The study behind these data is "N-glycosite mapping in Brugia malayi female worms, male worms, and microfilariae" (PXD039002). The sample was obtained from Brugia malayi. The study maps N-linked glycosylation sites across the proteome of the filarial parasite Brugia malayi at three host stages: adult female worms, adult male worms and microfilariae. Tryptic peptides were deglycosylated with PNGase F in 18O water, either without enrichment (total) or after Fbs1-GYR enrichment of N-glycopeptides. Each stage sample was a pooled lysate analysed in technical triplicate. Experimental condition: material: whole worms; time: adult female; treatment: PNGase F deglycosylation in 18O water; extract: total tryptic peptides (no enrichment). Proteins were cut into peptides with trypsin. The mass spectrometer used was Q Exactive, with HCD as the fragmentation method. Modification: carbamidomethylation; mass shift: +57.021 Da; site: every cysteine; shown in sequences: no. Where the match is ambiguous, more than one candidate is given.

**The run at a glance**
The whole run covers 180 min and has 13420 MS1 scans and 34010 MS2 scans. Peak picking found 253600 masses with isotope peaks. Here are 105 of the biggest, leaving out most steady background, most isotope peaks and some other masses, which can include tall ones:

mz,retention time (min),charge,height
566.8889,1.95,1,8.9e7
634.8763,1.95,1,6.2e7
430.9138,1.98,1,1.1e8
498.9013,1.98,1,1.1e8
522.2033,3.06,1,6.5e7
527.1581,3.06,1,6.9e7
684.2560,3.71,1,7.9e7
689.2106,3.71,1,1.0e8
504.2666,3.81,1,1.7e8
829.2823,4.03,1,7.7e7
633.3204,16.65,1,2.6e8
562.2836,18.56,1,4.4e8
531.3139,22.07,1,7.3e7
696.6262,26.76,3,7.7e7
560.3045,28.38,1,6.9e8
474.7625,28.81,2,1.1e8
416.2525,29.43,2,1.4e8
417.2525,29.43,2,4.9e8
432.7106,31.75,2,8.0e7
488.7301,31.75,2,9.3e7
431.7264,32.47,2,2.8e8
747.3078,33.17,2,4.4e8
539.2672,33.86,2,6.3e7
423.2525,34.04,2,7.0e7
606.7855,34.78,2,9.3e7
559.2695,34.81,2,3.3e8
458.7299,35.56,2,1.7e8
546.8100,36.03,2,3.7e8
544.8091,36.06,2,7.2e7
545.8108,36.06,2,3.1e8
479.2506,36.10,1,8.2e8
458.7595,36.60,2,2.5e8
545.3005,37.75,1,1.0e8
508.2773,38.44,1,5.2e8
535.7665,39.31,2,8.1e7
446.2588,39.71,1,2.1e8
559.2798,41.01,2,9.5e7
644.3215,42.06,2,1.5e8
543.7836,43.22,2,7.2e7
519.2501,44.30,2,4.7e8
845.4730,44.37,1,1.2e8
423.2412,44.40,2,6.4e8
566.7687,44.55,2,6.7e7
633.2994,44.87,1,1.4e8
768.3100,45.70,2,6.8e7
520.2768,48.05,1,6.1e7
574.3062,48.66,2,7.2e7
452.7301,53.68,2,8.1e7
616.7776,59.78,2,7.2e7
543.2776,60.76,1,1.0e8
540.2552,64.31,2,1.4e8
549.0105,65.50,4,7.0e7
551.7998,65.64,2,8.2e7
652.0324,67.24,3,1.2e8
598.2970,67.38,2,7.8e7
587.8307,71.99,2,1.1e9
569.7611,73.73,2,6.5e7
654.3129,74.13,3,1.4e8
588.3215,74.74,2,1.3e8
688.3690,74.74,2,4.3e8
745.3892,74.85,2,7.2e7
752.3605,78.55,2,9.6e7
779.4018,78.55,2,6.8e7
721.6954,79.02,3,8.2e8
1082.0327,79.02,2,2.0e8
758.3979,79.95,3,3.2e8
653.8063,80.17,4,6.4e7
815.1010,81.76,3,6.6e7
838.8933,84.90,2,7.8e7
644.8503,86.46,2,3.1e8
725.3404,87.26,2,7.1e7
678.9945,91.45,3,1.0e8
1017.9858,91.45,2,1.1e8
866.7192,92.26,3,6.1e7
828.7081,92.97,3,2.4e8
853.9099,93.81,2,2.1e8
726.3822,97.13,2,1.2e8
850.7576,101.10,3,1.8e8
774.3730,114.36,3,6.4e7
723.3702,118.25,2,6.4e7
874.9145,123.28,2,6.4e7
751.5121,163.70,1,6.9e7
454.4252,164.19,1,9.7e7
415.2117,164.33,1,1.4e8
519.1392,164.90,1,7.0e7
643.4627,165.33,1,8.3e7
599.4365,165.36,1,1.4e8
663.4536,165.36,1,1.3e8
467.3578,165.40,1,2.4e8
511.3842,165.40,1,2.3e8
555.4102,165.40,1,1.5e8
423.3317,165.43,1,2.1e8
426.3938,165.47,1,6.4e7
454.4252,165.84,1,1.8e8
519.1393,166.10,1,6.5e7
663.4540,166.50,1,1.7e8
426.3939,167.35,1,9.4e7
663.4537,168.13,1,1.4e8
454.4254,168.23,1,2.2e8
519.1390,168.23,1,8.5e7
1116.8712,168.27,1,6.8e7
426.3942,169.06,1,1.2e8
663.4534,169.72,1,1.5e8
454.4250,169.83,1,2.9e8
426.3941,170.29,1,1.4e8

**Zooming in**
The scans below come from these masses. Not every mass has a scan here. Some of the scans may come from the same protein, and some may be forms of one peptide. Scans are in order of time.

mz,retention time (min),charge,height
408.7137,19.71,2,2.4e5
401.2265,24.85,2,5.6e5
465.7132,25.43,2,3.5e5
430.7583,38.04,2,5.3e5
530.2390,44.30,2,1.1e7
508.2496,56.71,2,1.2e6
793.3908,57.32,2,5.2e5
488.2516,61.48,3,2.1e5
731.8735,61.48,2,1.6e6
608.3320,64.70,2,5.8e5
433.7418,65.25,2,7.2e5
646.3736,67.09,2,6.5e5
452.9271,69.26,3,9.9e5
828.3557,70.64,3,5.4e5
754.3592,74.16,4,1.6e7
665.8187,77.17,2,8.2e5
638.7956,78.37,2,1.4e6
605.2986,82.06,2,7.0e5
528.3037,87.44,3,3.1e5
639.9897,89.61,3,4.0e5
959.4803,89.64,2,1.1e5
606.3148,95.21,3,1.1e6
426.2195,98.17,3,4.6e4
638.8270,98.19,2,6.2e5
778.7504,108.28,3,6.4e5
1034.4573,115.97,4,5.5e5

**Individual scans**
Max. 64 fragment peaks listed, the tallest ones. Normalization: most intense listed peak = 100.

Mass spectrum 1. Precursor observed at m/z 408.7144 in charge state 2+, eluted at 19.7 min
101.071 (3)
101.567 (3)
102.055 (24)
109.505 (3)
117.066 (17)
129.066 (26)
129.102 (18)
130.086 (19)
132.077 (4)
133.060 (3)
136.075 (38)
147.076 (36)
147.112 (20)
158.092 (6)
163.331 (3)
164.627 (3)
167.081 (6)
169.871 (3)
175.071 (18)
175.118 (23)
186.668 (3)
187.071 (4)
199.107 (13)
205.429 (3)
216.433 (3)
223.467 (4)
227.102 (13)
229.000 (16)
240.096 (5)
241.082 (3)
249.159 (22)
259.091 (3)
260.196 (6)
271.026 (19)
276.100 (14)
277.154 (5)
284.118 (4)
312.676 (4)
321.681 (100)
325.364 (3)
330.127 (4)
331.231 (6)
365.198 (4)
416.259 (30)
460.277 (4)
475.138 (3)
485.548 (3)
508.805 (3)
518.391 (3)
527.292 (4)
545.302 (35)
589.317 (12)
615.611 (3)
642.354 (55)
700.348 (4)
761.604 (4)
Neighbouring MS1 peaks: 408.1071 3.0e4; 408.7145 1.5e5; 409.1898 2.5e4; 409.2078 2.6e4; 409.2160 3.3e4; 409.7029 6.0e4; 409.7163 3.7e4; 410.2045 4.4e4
Call: SSPEQIR (85%)
Assignments: 175.118 [y1 +R], 416.259 [y3 +QI], 545.302 [y4 +E], 642.354 [y5 +P], 321.681 [y5^2+], 365.198 [y6^2+ +S], 175.071 [b2 +SS], 158.092 [y1-NH3], 527.292 [y4-H2O], 312.676 [y5-H2O^2+], 147.076 [a2], 199.107 [internal-PE-CO], 227.102 [internal-PE], 101.071 [imm Q], 102.055 [imm E]

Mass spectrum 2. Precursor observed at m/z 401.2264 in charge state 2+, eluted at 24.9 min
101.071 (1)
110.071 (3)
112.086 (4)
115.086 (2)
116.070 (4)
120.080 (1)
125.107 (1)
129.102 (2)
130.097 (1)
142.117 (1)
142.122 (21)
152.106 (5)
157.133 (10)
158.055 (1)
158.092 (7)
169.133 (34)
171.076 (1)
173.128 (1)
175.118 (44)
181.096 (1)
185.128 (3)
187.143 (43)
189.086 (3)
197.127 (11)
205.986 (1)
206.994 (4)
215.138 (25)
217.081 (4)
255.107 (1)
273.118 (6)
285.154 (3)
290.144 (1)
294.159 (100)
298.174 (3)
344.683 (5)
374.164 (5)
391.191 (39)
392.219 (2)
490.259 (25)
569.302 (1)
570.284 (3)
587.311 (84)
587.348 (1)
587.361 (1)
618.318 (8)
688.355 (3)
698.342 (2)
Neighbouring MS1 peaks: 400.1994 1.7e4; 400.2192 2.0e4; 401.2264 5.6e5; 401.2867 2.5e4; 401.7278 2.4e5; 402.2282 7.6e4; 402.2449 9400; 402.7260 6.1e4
Call: ITPVTDR (99%)
Assignments: 175.118 [y1 +R], 290.144 [y2 +D], 391.191 [y3 +T], 490.259 [y4 +V], 587.311 [y5 +P], 294.159 [y5^2+], 688.355 [y6 +T], 344.683 [y6^2+], 215.138 [b2 +IT], 158.092 [y1-NH3], 273.118 [y2-NH3], 374.164 [y3-NH3], 569.302 [y5-H2O], 570.284 [y5-NH3], 285.154 [y5-H2O^2+], 197.127 [b2-H2O], 187.143 [a2], 392.219 [p-H2O^2+], 189.086 [internal-TD-CO], 217.081 [internal-TD], 298.174 [internal-TPV], 112.086 [imm R-NH3]

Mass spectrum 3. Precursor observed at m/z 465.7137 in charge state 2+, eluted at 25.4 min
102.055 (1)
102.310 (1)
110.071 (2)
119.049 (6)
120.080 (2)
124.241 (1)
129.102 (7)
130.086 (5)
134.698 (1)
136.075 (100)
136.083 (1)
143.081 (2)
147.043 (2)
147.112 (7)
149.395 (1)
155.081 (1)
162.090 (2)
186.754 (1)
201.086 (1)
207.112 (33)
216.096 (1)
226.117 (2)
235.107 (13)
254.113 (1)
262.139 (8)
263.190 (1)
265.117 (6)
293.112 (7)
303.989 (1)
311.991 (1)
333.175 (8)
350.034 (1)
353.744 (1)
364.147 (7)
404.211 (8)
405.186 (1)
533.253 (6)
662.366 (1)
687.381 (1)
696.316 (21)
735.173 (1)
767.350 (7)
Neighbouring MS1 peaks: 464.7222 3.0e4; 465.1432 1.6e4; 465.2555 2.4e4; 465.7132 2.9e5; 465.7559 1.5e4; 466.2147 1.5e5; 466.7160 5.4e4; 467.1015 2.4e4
Call: YAYEAADK (99%)
Assignments: 147.112 [y1 +K], 262.139 [y2 +D], 333.175 [y3 +A], 404.211 [y4 +A], 533.253 [y5 +E], 696.316 [y6 +Y], 767.350 [y7 +A], 235.107 [b2 +YA], 129.102 [y1-H2O], 130.086 [y1-NH3], 207.112 [a2], 143.081 [internal-AA], 201.086 [internal-EA], 265.117 [internal-YE-CO], 293.112 [internal-YE], 364.147 [internal-AYE], 102.055 [imm E], 136.075 [imm Y]

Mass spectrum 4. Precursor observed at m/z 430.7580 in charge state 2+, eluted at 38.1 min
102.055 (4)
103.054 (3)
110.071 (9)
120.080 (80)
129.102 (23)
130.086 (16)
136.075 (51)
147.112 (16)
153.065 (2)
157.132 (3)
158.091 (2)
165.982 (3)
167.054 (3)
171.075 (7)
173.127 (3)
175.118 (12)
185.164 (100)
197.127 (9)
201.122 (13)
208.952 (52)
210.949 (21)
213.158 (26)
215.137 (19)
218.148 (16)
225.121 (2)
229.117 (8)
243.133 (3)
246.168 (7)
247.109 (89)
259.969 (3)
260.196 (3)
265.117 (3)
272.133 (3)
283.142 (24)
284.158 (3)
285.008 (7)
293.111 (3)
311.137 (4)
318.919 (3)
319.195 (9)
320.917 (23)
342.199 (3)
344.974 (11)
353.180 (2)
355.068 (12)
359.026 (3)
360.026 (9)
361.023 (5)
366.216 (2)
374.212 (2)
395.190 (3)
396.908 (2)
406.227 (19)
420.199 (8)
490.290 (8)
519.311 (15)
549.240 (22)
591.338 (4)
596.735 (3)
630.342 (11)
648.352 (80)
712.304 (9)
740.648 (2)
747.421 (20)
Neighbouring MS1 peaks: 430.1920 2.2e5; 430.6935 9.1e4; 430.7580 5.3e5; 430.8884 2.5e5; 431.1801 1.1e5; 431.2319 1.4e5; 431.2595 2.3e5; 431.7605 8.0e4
Call: LVEISTAK (99%)
Assignments: 147.112 [y1 +K], 218.148 [y2 +A], 319.195 [y3 +T], 406.227 [y4 +S], 519.311 [y5 +I], 648.352 [y6 +E], 747.421 [y7 +V], 374.212 [y7^2+], 213.158 [b2 +LV], 342.199 [b3 +E], 129.102 [y1-H2O], 130.086 [y1-NH3], 201.122 [y2-NH3], 630.342 [y6-H2O], 185.164 [a2], 102.055 [imm E]

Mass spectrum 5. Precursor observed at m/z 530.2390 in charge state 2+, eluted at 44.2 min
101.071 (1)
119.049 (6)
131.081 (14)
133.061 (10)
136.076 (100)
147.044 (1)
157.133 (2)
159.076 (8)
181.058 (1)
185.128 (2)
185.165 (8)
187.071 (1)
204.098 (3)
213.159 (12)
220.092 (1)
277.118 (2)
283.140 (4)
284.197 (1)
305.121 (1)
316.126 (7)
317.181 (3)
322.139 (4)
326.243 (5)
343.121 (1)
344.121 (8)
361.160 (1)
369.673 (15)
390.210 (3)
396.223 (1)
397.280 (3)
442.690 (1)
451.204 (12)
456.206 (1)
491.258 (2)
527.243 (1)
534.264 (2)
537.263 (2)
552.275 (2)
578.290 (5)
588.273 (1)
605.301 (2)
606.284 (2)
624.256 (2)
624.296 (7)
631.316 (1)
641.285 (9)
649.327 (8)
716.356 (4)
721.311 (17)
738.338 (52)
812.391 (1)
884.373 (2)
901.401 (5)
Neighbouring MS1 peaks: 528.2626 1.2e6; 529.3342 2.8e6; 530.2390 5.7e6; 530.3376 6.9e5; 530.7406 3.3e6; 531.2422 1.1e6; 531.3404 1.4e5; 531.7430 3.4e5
Call: no confident match

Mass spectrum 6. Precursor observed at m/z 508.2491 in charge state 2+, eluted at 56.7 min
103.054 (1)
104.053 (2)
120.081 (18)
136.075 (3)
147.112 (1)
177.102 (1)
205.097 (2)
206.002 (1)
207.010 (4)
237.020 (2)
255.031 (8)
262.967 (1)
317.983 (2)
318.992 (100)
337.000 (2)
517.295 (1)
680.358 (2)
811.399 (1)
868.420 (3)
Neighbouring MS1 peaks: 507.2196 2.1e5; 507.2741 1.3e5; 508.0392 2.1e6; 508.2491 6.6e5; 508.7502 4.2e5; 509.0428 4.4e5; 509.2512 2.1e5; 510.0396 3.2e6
Call: FGMYEQLK (99%)
Assignments: 147.112 [y1 +K], 517.295 [y4 +EQL], 680.358 [y5 +Y], 811.399 [y6 +M], 868.420 [y7 +G], 205.097 [b2 +FG], 177.102 [a2], 104.053 [imm M], 120.081 [imm F], 136.075 [imm Y]

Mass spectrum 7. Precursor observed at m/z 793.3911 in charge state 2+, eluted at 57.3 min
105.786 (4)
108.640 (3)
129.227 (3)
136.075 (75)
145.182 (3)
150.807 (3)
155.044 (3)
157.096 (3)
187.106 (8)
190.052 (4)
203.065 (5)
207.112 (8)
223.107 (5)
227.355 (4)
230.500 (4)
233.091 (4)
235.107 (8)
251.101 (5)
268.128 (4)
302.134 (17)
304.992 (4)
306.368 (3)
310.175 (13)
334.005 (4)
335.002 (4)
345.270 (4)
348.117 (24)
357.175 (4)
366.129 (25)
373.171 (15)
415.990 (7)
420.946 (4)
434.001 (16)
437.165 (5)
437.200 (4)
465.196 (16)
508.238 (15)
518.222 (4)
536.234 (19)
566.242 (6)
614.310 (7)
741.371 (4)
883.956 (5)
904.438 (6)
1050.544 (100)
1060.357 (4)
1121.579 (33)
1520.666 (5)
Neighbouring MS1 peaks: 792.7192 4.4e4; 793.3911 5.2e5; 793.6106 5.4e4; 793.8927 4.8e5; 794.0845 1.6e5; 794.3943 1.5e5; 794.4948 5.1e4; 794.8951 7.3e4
Call: YSDVAPSTGGELVYK (90%)
Assignments: 310.175 [y2 +YK], 1050.544 [y10], 1121.579 [y11 +A], 251.101 [b2 +YS], 366.129 [b3 +D], 465.196 [b4 +V], 536.234 [b5 +A], 233.091 [b2-H2O], 348.117 [b3-H2O], 518.222 [b5-H2O], 223.107 [a2], 437.200 [a4], 508.238 [a5], 203.065 [internal-SD], 302.134 [internal-SDV], 357.175 [internal-APST], 373.171 [internal-SDVA], 136.075 [imm Y]

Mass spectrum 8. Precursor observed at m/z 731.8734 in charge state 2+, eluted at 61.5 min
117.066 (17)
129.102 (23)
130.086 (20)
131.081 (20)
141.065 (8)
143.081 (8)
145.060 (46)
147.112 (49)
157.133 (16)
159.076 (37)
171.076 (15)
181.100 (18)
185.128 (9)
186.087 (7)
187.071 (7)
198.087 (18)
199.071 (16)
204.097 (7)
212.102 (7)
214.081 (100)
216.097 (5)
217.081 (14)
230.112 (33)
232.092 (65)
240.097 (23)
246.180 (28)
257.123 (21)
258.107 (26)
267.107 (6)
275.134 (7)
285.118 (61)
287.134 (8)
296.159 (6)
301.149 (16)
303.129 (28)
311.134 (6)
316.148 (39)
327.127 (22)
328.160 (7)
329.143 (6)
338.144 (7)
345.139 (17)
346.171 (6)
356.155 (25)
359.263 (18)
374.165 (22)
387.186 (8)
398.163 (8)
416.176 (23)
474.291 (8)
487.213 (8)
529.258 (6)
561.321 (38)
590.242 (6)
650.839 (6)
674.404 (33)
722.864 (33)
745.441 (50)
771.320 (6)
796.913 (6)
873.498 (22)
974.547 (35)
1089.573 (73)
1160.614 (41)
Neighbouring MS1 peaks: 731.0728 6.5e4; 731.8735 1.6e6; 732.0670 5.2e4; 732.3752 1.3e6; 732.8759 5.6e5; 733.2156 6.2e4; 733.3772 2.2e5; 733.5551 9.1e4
Call: SGSAADTQAISDIVK (99%)
Assignments: 147.112 [y1 +K], 246.180 [y2 +V], 359.263 [y3 +I], 474.291 [y4 +D], 561.321 [y5 +S], 674.404 [y6 +I], 745.441 [y7 +A], 873.498 [y8 +Q], 974.547 [y9 +T], 1089.573 [y10 +D], 1160.614 [y11 +A], 145.060 [b2 +SG], 232.092 [b3 +S], 303.129 [b4 +A], 374.165 [b5 +A], 590.242 [b7 +DT], 129.102 [y1-H2O], 130.086 [y1-NH3], 650.839 [y13-H2O^2+], 214.081 [b3-H2O], 285.118 [b4-H2O], 356.155 [b5-H2O], 771.320 [b9-H2O], 117.066 [a2], 204.097 [a3], 275.134 [a4], 346.171 [a5], 722.864 [p-H2O^2+], 131.081 [internal-SA-CO], 141.065 [internal-SA-H2O], 143.081 [internal-AA], 157.133 [internal-AI-CO], 159.076 [internal-SA], 185.128 [internal-AI], 187.071 [internal-AD], 198.087 [internal-GSA-H2O], 199.071 [internal-DT-H2O], 212.102 [internal-TQ-H2O], 216.097 [internal-GSA], 217.081 [internal-DT], 230.112 [internal-TQ], 258.107 [internal-AAD], 287.134 [internal-GSAA], 301.149 [internal-TQA], 316.148 [internal-ISD], 327.127 [internal-DTQ-H2O], 345.139 [internal-DTQ], 387.186 [internal-AISD], 416.176 [internal-ADTQ]

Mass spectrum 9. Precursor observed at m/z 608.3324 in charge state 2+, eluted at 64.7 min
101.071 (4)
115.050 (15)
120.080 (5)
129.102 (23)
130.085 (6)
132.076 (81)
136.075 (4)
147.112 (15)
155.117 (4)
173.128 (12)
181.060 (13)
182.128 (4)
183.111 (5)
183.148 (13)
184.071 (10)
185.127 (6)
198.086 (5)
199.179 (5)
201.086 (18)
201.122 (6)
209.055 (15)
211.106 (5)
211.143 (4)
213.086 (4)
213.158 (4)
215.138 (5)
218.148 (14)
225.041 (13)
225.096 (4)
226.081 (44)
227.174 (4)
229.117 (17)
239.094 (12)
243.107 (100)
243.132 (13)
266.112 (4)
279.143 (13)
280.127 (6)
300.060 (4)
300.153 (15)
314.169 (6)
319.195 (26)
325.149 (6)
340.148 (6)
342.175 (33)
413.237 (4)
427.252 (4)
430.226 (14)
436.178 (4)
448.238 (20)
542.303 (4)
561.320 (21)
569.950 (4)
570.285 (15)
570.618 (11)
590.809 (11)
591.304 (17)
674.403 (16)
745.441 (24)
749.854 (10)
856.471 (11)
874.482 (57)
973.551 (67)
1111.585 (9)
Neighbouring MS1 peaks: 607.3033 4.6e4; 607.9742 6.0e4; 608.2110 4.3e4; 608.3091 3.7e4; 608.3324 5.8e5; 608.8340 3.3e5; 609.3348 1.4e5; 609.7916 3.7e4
Call: NQVEALIETAK (99%)
Assignments: 147.112 [y1 +K], 218.148 [y2 +A], 319.195 [y3 +T], 448.238 [y4 +E], 561.320 [y5 +I], 674.403 [y6 +L], 745.441 [y7 +A], 874.482 [y8 +E], 973.551 [y9 +V], 243.107 [b2 +NQ], 342.175 [b3 +V], 129.102 [y1-H2O], 130.085 [y1-NH3], 201.122 [y2-NH3], 430.226 [y4-H2O], 856.471 [y8-H2O], 542.303 [y10-H2O^2+], 225.096 [b2-H2O], 226.081 [b2-NH3], 325.149 [b3-NH3], 185.127 [internal-AL], 199.179 [internal-LI-CO], 201.086 [internal-EA], 211.106 [internal-VE-H2O], 215.138 [internal-IE-CO], 227.174 [internal-LI], 229.117 [internal-VE], 243.132 [internal-IE], 300.153 [internal-VEA], 314.169 [internal-EAL], 413.237 [internal-VEAL], 427.252 [internal-EALI], 101.071 [imm Q]

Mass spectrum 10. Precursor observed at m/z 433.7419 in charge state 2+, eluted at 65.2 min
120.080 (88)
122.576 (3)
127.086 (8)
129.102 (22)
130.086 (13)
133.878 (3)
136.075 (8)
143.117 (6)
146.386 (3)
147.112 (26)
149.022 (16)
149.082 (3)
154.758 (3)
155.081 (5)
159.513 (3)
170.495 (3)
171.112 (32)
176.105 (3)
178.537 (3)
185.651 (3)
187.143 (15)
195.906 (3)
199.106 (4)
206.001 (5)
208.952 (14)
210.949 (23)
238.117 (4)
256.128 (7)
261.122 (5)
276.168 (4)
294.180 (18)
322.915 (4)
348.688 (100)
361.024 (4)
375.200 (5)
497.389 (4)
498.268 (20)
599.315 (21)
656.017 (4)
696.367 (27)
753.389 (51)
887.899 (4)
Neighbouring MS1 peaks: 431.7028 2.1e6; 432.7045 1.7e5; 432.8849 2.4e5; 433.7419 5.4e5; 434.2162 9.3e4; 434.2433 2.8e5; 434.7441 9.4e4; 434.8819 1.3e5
Call: LGPTGFFK (99%)
Assignments: 147.112 [y1 +K], 294.180 [y2 +F], 498.268 [y4 +GF], 599.315 [y5 +T], 696.367 [y6 +P], 348.688 [y6^2+], 753.389 [y7 +G], 171.112 [b2 +LG], 129.102 [y1-H2O], 130.086 [y1-NH3], 276.168 [y2-H2O], 143.117 [a2], 127.086 [internal-GP-CO], 155.081 [internal-GP], 199.106 [internal-PT], 238.117 [internal-GPT-H2O], 256.128 [internal-GPT], 120.080 [imm F]

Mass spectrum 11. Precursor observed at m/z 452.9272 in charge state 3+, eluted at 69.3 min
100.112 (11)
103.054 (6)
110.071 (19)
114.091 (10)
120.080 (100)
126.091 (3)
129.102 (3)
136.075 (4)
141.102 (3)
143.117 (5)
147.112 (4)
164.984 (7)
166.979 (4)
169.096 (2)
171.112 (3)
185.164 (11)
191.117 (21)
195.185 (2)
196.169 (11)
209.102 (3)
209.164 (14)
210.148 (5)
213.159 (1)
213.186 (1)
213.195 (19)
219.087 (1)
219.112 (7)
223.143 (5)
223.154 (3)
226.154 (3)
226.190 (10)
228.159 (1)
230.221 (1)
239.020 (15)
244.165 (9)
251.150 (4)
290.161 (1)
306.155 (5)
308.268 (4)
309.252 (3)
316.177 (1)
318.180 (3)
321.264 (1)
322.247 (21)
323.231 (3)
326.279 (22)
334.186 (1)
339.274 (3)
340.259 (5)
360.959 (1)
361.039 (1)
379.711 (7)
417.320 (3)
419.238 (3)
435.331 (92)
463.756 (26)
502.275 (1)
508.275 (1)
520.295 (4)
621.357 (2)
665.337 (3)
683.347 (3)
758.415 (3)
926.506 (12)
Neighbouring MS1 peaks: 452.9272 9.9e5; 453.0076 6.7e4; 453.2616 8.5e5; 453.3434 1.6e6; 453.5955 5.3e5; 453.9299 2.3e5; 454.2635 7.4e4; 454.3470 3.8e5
Call: FAVIPAHLTYPK (99%)
Assignments: 147.112 [y1 +K], 244.165 [y2 +P], 508.275 [y4 +TY], 621.357 [y5 +L], 758.415 [y6 +H], 379.711 [y6^2+], 926.506 [y8 +PA], 463.756 [y8^2+], 520.295 [y9^2+ +I], 219.112 [b2 +FA], 318.180 [b3 +V], 129.102 [y1-H2O], 226.154 [y2-H2O], 191.117 [a2], 306.155 [internal-PAH], 419.238 [internal-IPAH], 683.347 [internal-PAHLTY], 110.071 [imm H], 120.080 [imm F], 136.075 [imm Y]

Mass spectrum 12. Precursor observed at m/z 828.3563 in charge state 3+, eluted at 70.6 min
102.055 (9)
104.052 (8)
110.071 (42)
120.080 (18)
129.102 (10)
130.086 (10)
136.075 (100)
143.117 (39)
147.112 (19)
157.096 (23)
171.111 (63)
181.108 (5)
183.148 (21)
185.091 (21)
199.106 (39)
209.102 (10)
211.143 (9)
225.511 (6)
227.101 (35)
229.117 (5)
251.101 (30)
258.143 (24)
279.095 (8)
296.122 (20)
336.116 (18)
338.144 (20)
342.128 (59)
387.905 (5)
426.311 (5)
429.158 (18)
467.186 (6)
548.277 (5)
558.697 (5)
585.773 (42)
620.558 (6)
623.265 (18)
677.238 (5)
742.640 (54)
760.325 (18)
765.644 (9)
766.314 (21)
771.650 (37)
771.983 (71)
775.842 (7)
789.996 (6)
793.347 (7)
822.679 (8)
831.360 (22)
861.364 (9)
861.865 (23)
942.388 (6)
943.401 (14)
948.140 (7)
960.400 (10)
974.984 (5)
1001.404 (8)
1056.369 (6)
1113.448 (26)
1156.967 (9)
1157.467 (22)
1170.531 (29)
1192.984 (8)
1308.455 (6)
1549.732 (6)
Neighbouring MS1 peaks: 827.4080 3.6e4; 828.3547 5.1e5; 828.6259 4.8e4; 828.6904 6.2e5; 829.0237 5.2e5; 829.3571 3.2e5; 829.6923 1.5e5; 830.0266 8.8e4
Call: VASPEDYGDYTDPLEAHEESMK (90%)
Assignments: 147.112 [y1 +K], 623.265 [y5], 760.325 [y6 +H], 831.360 [y7 +A], 960.400 [y8 +E], 1170.531 [y10 +PL], 585.773 [y10^2+], 861.364 [y15^2+], 1113.448 [y19^2+], 742.640 [y19^3+], 1156.967 [y20^2+ +S], 771.650 [y20^3+], 171.111 [b2 +VA], 258.143 [b3 +S], 129.102 [y1-H2O], 130.086 [y1-NH3], 942.388 [y8-H2O], 143.117 [a2], 822.679 [p-NH3^3+], 157.096 [internal-SP-CO], 181.108 [internal-AH-CO], 183.148 [internal-PL-CO], 185.091 [internal-SP], 199.106 [internal-PE-CO], 209.102 [internal-AH], 211.143 [internal-PL], 227.101 [internal-PE], 251.101 [internal-DY-CO], 279.095 [internal-DY], 336.116 [internal-DYG], 338.144 [internal-EAH], 342.128 [internal-PED], 429.158 [internal-SPED], 467.186 [internal-EAHE], 548.277 [internal-PLEAH], 677.238 [internal-PEDYGD], 102.055 [imm E], 104.052 [imm M], 110.071 [imm H], 136.075 [imm Y], 771.983 [y20^3+ iso1], 1157.467 [y20^2+ iso1]

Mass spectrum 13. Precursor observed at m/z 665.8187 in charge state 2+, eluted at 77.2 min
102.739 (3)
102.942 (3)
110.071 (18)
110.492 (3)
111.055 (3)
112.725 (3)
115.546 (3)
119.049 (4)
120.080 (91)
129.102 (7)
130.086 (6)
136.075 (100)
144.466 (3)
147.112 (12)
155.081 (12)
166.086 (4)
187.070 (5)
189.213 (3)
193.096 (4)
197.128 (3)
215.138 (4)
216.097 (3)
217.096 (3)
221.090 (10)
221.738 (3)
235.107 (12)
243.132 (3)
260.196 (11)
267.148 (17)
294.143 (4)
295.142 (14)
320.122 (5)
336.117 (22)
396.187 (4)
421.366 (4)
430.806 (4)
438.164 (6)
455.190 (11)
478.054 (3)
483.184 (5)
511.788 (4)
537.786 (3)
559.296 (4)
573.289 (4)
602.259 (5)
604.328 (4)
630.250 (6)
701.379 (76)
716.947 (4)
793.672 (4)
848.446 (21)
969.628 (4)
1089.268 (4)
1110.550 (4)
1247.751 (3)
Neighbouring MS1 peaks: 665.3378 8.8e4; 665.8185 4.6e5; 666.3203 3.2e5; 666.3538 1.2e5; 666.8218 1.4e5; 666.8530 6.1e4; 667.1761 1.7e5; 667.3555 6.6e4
Call: YGDFFPGTGELK (99%)
Assignments: 147.112 [y1 +K], 260.196 [y2 +L], 604.328 [y6], 701.379 [y7 +P], 848.446 [y8 +F], 1110.550 [y10 +DF], 221.090 [b2 +YG], 336.117 [b3 +D], 483.184 [b4 +F], 630.250 [b5 +F], 129.102 [y1-H2O], 130.086 [y1-NH3], 193.096 [a2], 455.190 [a4], 602.259 [a5], 155.081 [internal-PG], 187.070 [internal-GE], 215.138 [internal-EL-CO], 216.097 [internal-GTG], 243.132 [internal-EL], 267.148 [internal-FF-CO], 295.142 [internal-FF], 320.122 [internal-GDF], 120.080 [imm F], 136.075 [imm Y]

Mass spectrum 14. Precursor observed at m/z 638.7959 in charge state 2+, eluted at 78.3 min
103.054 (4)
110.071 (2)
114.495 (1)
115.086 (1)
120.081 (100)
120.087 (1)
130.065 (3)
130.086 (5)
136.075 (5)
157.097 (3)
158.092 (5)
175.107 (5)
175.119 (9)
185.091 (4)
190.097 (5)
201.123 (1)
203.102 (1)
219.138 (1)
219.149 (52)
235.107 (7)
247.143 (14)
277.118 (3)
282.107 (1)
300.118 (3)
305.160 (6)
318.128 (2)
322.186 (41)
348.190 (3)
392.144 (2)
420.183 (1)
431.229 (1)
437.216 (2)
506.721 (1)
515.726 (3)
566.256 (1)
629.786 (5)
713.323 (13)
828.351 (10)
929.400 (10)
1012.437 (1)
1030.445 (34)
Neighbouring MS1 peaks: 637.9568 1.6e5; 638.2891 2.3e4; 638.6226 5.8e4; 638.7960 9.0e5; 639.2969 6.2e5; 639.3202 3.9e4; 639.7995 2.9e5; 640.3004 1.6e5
Call: FVTTDFEDFR (99%)
Assignments: 175.119 [y1 +R], 322.186 [y2 +F], 437.216 [y3 +D], 566.256 [y4 +E], 713.323 [y5 +F], 828.351 [y6 +D], 929.400 [y7 +T], 1030.445 [y8 +T], 515.726 [y8^2+], 247.143 [b2 +FV], 348.190 [b3 +T], 158.092 [y1-NH3], 305.160 [y2-NH3], 420.183 [y3-NH3], 1012.437 [y8-H2O], 506.721 [y8-H2O^2+], 431.229 [b4-H2O], 219.149 [a2], 629.786 [p-H2O^2+], 175.107 [internal-TT-CO], 185.091 [internal-TT-H2O], 201.123 [internal-VT], 203.102 [internal-TT], 277.118 [internal-FE], 300.118 [internal-TTD-H2O], 318.128 [internal-TTD], 392.144 [internal-DFE], 120.081 [imm F]

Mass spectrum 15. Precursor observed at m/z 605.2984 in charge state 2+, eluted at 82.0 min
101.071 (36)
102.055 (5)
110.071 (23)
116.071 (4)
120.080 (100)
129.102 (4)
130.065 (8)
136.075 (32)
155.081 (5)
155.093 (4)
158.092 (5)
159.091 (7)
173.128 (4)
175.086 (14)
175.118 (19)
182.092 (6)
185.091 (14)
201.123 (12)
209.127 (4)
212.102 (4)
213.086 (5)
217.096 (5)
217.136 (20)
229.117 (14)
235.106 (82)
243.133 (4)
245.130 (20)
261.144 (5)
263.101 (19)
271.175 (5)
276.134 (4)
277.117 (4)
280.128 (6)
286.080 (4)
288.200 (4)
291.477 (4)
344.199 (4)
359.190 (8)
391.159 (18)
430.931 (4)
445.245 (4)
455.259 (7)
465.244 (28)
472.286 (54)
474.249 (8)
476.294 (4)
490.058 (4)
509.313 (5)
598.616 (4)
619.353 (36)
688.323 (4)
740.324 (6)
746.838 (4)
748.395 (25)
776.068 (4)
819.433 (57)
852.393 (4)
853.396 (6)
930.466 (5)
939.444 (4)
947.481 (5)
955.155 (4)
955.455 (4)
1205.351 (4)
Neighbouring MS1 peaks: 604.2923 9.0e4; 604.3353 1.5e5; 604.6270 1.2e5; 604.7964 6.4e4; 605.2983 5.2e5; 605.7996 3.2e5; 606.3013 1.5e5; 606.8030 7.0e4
Call: DFQAEFPSLR (99%)
Assignments: 175.118 [y1 +R], 288.200 [y2 +L], 472.286 [y4 +PS], 619.353 [y5 +F], 748.395 [y6 +E], 819.433 [y7 +A], 947.481 [y8 +Q], 474.249 [y8^2+], 263.101 [b2 +DF], 391.159 [b3 +Q], 158.092 [y1-NH3], 271.175 [y2-NH3], 455.259 [y4-NH3], 930.466 [y8-NH3], 465.244 [y8-H2O^2+], 235.106 [a2], 173.128 [internal-SL-CO], 185.091 [internal-PS], 201.123 [internal-SL], 276.134 [internal-FQ], 277.117 [internal-EF], 445.245 [internal-FPSL], 101.071 [imm Q], 102.055 [imm E], 120.080 [imm F]

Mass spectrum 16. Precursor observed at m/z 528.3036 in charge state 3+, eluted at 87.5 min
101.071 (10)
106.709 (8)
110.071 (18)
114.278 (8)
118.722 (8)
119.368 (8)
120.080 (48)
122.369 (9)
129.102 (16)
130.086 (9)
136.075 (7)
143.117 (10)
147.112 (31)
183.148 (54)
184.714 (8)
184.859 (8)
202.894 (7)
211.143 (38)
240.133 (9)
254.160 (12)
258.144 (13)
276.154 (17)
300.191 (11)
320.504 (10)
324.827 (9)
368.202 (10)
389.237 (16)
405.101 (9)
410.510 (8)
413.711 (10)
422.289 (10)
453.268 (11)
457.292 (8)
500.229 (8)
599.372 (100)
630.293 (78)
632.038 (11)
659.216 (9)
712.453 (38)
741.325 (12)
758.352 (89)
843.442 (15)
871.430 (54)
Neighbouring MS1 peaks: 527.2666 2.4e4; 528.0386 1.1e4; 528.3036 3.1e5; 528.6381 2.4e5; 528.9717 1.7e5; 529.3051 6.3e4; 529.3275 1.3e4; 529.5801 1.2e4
Call: RPNFDQIIPILEK (99%)
Assignments: 147.112 [y1 +K], 276.154 [y2 +E], 389.237 [y3 +L], 599.372 [y5 +PI], 300.191 [y5^2+], 712.453 [y6 +I], 254.160 [b2 +RP], 368.202 [b3 +N], 630.293 [b5 +FD], 758.352 [b6 +Q], 871.430 [b7 +I], 129.102 [y1-H2O], 130.086 [y1-NH3], 258.144 [y2-H2O], 741.325 [b6-NH3], 843.442 [a7], 183.148 [internal-IP-CO], 211.143 [internal-IP], 453.268 [internal-PILE], 101.071 [imm Q], 120.080 [imm F]

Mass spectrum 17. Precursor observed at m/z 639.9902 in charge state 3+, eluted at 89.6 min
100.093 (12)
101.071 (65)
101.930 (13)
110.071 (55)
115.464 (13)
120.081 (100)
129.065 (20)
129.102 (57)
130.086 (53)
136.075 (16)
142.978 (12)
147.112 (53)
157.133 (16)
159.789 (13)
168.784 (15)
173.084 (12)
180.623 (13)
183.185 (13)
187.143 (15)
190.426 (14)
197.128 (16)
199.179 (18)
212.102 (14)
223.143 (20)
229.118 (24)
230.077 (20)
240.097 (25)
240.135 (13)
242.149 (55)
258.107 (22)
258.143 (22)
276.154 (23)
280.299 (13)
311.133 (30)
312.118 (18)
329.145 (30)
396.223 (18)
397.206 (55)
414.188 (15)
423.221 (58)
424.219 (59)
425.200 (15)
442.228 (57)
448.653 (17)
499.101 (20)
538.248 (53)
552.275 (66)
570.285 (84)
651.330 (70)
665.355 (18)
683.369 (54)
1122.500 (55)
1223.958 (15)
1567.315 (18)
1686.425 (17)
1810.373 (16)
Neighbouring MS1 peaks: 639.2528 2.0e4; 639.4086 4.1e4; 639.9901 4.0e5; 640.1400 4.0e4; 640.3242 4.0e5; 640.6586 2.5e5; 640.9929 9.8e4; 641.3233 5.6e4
Call: QEAIQLLDNNQLDFEK (99%)
Assignments: 147.112 [y1 +K], 276.154 [y2 +E], 423.221 [y3 +F], 538.248 [y4 +D], 651.330 [y5 +L], 1122.500 [y9], 258.107 [b2 +QE], 329.145 [b3 +A], 442.228 [b4 +I], 570.285 [b5 +Q], 683.369 [b6 +L], 129.102 [y1-H2O], 130.086 [y1-NH3], 258.143 [y2-H2O], 240.097 [b2-H2O], 311.133 [b3-H2O], 312.118 [b3-NH3], 424.219 [b4-H2O], 425.200 [b4-NH3], 552.275 [b5-H2O], 665.355 [b6-H2O], 101.071 [a1], 229.118 [internal-LD], 230.077 [internal-DN], 242.149 [internal-IQ], 120.081 [imm F]

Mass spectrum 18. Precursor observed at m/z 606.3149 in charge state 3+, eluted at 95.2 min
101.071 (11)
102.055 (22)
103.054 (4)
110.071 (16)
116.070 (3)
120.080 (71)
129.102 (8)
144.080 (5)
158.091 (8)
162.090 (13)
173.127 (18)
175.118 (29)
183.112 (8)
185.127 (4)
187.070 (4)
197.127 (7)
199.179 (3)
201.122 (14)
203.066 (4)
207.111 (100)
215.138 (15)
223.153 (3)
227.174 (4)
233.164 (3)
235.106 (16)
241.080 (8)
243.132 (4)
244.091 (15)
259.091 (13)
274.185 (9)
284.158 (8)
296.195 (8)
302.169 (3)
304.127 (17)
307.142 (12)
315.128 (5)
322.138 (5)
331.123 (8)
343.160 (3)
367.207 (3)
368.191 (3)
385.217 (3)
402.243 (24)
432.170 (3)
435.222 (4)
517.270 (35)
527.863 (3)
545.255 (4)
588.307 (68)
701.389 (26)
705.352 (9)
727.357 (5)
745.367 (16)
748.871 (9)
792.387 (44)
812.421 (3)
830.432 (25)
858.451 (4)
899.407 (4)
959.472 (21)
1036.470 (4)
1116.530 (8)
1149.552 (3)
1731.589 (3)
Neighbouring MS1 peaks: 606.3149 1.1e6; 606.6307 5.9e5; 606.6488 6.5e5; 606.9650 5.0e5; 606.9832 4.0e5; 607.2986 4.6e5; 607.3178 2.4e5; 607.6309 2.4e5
Call: ISLTSDQIEELADQVR (99%)
Assignments: 175.118 [y1 +R], 274.185 [y2 +V], 402.243 [y3 +Q], 517.270 [y4 +D], 588.307 [y5 +A], 701.389 [y6 +L], 830.432 [y7 +E], 959.472 [y8 +E], 201.122 [b2 +IS], 745.367 [b7], 858.451 [b8 +I], 1116.530 [b10 +EE], 158.091 [y1-NH3], 385.217 [y3-NH3], 812.421 [y7-H2O], 183.112 [b2-H2O], 296.195 [b3-H2O], 727.357 [b7-H2O], 173.127 [a2], 284.158 [internal-SLT-H2O], 302.169 [internal-SLT], 315.128 [internal-ADQ], 331.123 [internal-SDQ], 343.160 [internal-DQV], 432.170 [internal-TSDQ], 101.071 [imm Q], 102.055 [imm E]

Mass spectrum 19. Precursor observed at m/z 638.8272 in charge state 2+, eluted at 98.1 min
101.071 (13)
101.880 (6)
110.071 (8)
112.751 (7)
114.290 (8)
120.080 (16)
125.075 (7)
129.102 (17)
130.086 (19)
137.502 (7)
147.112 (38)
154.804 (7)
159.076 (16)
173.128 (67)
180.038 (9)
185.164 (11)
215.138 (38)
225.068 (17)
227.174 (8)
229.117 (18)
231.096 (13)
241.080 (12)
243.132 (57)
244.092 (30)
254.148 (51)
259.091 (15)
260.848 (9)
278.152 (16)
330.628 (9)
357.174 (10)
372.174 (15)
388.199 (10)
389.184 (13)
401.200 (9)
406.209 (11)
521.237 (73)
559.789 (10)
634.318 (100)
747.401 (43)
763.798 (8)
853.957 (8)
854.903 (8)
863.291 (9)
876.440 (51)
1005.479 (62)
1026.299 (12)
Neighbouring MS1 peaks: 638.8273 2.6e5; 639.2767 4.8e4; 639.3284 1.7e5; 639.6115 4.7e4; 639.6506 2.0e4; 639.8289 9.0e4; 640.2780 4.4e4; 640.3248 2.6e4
Call: ASLEEILDQMK (99%)
Assignments: 147.112 [y1 +K], 278.152 [y2 +M], 406.209 [y3 +Q], 521.237 [y4 +D], 634.318 [y5 +L], 747.401 [y6 +I], 876.440 [y7 +E], 1005.479 [y8 +E], 559.789 [y9^2+ +L], 159.076 [b2 +AS], 401.200 [b4 +LE], 129.102 [y1-H2O], 130.086 [y1-NH3], 388.199 [y3-H2O], 389.184 [y3-NH3], 254.148 [b3-H2O], 215.138 [internal-LE-CO], 227.174 [internal-IL], 229.117 [internal-LD], 231.096 [internal-EE-CO], 241.080 [internal-EE-H2O], 243.132 [internal-LE], 244.092 [internal-DQ], 259.091 [internal-EE], 357.174 [internal-LDQ], 372.174 [internal-LEE], 101.071 [imm Q]

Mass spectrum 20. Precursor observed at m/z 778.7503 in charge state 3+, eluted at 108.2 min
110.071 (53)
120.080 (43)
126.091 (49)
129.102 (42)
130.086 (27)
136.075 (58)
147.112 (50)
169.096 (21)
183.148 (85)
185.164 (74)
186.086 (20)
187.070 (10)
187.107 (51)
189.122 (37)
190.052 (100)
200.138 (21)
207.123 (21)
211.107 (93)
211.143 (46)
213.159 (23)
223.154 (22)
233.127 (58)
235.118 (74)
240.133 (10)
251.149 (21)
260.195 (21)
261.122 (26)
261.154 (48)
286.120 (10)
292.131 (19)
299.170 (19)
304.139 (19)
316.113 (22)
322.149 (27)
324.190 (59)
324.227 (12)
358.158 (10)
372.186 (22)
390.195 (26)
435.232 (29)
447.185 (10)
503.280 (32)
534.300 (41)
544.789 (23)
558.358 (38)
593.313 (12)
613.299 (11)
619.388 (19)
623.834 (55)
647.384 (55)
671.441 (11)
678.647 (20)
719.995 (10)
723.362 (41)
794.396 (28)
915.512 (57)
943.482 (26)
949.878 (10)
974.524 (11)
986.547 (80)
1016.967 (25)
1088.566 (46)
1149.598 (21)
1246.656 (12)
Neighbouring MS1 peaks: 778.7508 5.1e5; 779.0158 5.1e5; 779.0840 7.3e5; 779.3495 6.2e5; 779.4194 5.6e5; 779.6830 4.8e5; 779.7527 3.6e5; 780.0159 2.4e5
Call: VISPHIPTENPYADEIANLLK (99%)
Assignments: 147.112 [y1 +K], 260.195 [y2 +L], 558.358 [y5 +ANL], 671.441 [y6 +I], 915.512 [y8 +DE], 986.547 [y9 +A], 1149.598 [y10 +Y], 1246.656 [y11 +P], 623.834 [y11^2+], 213.159 [b2 +VI], 534.300 [b5 +SPH], 647.384 [b6 +I], 974.524 [b9 +PTE], 1088.566 [b10 +N], 544.789 [b10^2+], 593.313 [b11^2+ +P], 129.102 [y1-H2O], 130.086 [y1-NH3], 185.164 [a2], 619.388 [a6], 299.170 [internal-IAN], 304.139 [internal-SPH-H2O], 316.113 [internal-ADE], 322.149 [internal-SPH], 358.158 [internal-DEI], 435.232 [internal-ISPH], 447.185 [internal-PYAD], 110.071 [imm H], 136.075 [imm Y]

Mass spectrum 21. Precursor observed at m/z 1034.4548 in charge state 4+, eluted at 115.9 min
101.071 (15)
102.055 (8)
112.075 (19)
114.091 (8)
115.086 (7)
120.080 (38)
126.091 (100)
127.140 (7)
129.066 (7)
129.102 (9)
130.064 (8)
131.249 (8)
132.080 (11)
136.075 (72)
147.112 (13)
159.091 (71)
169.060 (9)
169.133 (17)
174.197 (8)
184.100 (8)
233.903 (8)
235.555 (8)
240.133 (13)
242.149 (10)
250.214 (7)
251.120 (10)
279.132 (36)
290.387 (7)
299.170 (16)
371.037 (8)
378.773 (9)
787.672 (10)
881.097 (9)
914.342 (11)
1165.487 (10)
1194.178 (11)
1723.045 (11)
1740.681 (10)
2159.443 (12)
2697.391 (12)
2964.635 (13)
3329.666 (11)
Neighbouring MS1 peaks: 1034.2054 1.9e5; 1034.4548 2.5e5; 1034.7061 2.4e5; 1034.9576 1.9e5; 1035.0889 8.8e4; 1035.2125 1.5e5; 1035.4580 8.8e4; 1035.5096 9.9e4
Call: unassigned

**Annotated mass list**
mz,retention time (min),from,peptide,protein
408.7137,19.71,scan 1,SSPEQIR,"Laminin related. see also lmb- protein 1, putative (A0A8L7TC31)"
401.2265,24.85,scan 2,ITPVTDR,Bma-pbs-1
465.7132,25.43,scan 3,YAYEAADK,"Laminin related. see also lmb- protein 1, putative (A0A8L7TC31)"
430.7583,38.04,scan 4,LVEISTAK,"Laminin related. see also lmb- protein 1, putative (A0A8L7TC31)"
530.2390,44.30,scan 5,unknown,-
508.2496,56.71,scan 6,FGMYEQLK,bma-slc-25a10
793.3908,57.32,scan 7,YSDVAPSTGGELVYK,"Laminin related. see also lmb- protein 1, putative (A0A8L7TC31)"
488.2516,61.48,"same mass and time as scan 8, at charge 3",SGSAADTQAISDIVK,Bma-pbs-1
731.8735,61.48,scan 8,SGSAADTQAISDIVK,Bma-pbs-1
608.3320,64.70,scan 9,NQVEALIETAK,"Laminin related. see also lmb- protein 1, putative (A0A8L7TC31)"
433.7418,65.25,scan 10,LGPTGFFK,bma-slc-25a10
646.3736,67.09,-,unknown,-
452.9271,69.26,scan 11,FAVIPAHLTYPK,Bma-pbs-1
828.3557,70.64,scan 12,VASPEDYGDYTDPLEAHEESMK,bma-cox-5b
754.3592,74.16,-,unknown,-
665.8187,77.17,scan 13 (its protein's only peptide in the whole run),YGDFFPGTGELK,Bma-hda-1 (rests on one peptide)
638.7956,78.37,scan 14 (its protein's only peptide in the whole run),FVTTDFEDFR,Bma-ztf-4 (rests on one peptide)
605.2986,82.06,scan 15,DFQAEFPSLR,bma-pat-4
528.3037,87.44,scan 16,RPNFDQIIPILEK,bma-pat-4
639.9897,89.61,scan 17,QEAIQLLDNNQLDFEK,"Laminin related. see also lmb- protein 1, putative (A0A8L7TC31)"
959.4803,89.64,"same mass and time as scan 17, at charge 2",QEAIQLLDNNQLDFEK,"Laminin related. see also lmb- protein 1, putative (A0A8L7TC31)"
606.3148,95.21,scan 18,ISLTSDQIEELADQVR,"Laminin related. see also lmb- protein 1, putative (A0A8L7TC31)"
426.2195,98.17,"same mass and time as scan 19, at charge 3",ASLEEILDQMK,"Laminin related. see also lmb- protein 1, putative (A0A8L7TC31)"
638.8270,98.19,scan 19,ASLEEILDQMK,"Laminin related. see also lmb- protein 1, putative (A0A8L7TC31)"
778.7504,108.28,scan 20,VISPHIPTENPYADEIANLLK,"Laminin related. see also lmb- protein 1, putative (A0A8L7TC31)"
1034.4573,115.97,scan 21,unknown,-

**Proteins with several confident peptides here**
- Scans 1, 3, 4, 7, 9, 17, 18, 19 and 20: 9 peptides of Laminin related. see also lmb- protein 1, putative (A0A8L7TC31). These scans cover residues 198-233, 1206-1216, 1362-1377, 1502-1512, 1521-1527, 1538-1553, 1641-1648 and 1676-1683 of its 1791 residues.
- Scans 2, 8 and 11: 3 peptides of Proteasome subunit beta (Bma-pbs-1, A0A1P6BLH3). These scans cover residues 52-58, 64-78 and 217-228 of its 232 residues.
- Scans 6 and 10: 2 peptides of Bm5009 (bma-slc-25a10, A0A0K0JH57). These scans cover residues 93-100 and 261-268 of its 305 residues.
- Scans 15 and 16: 2 peptides of BMA-PAT-4 (bma-pat-4, A0A0H5S8R0). These scans cover residues 251-260 and 451-463 of its 467 residues.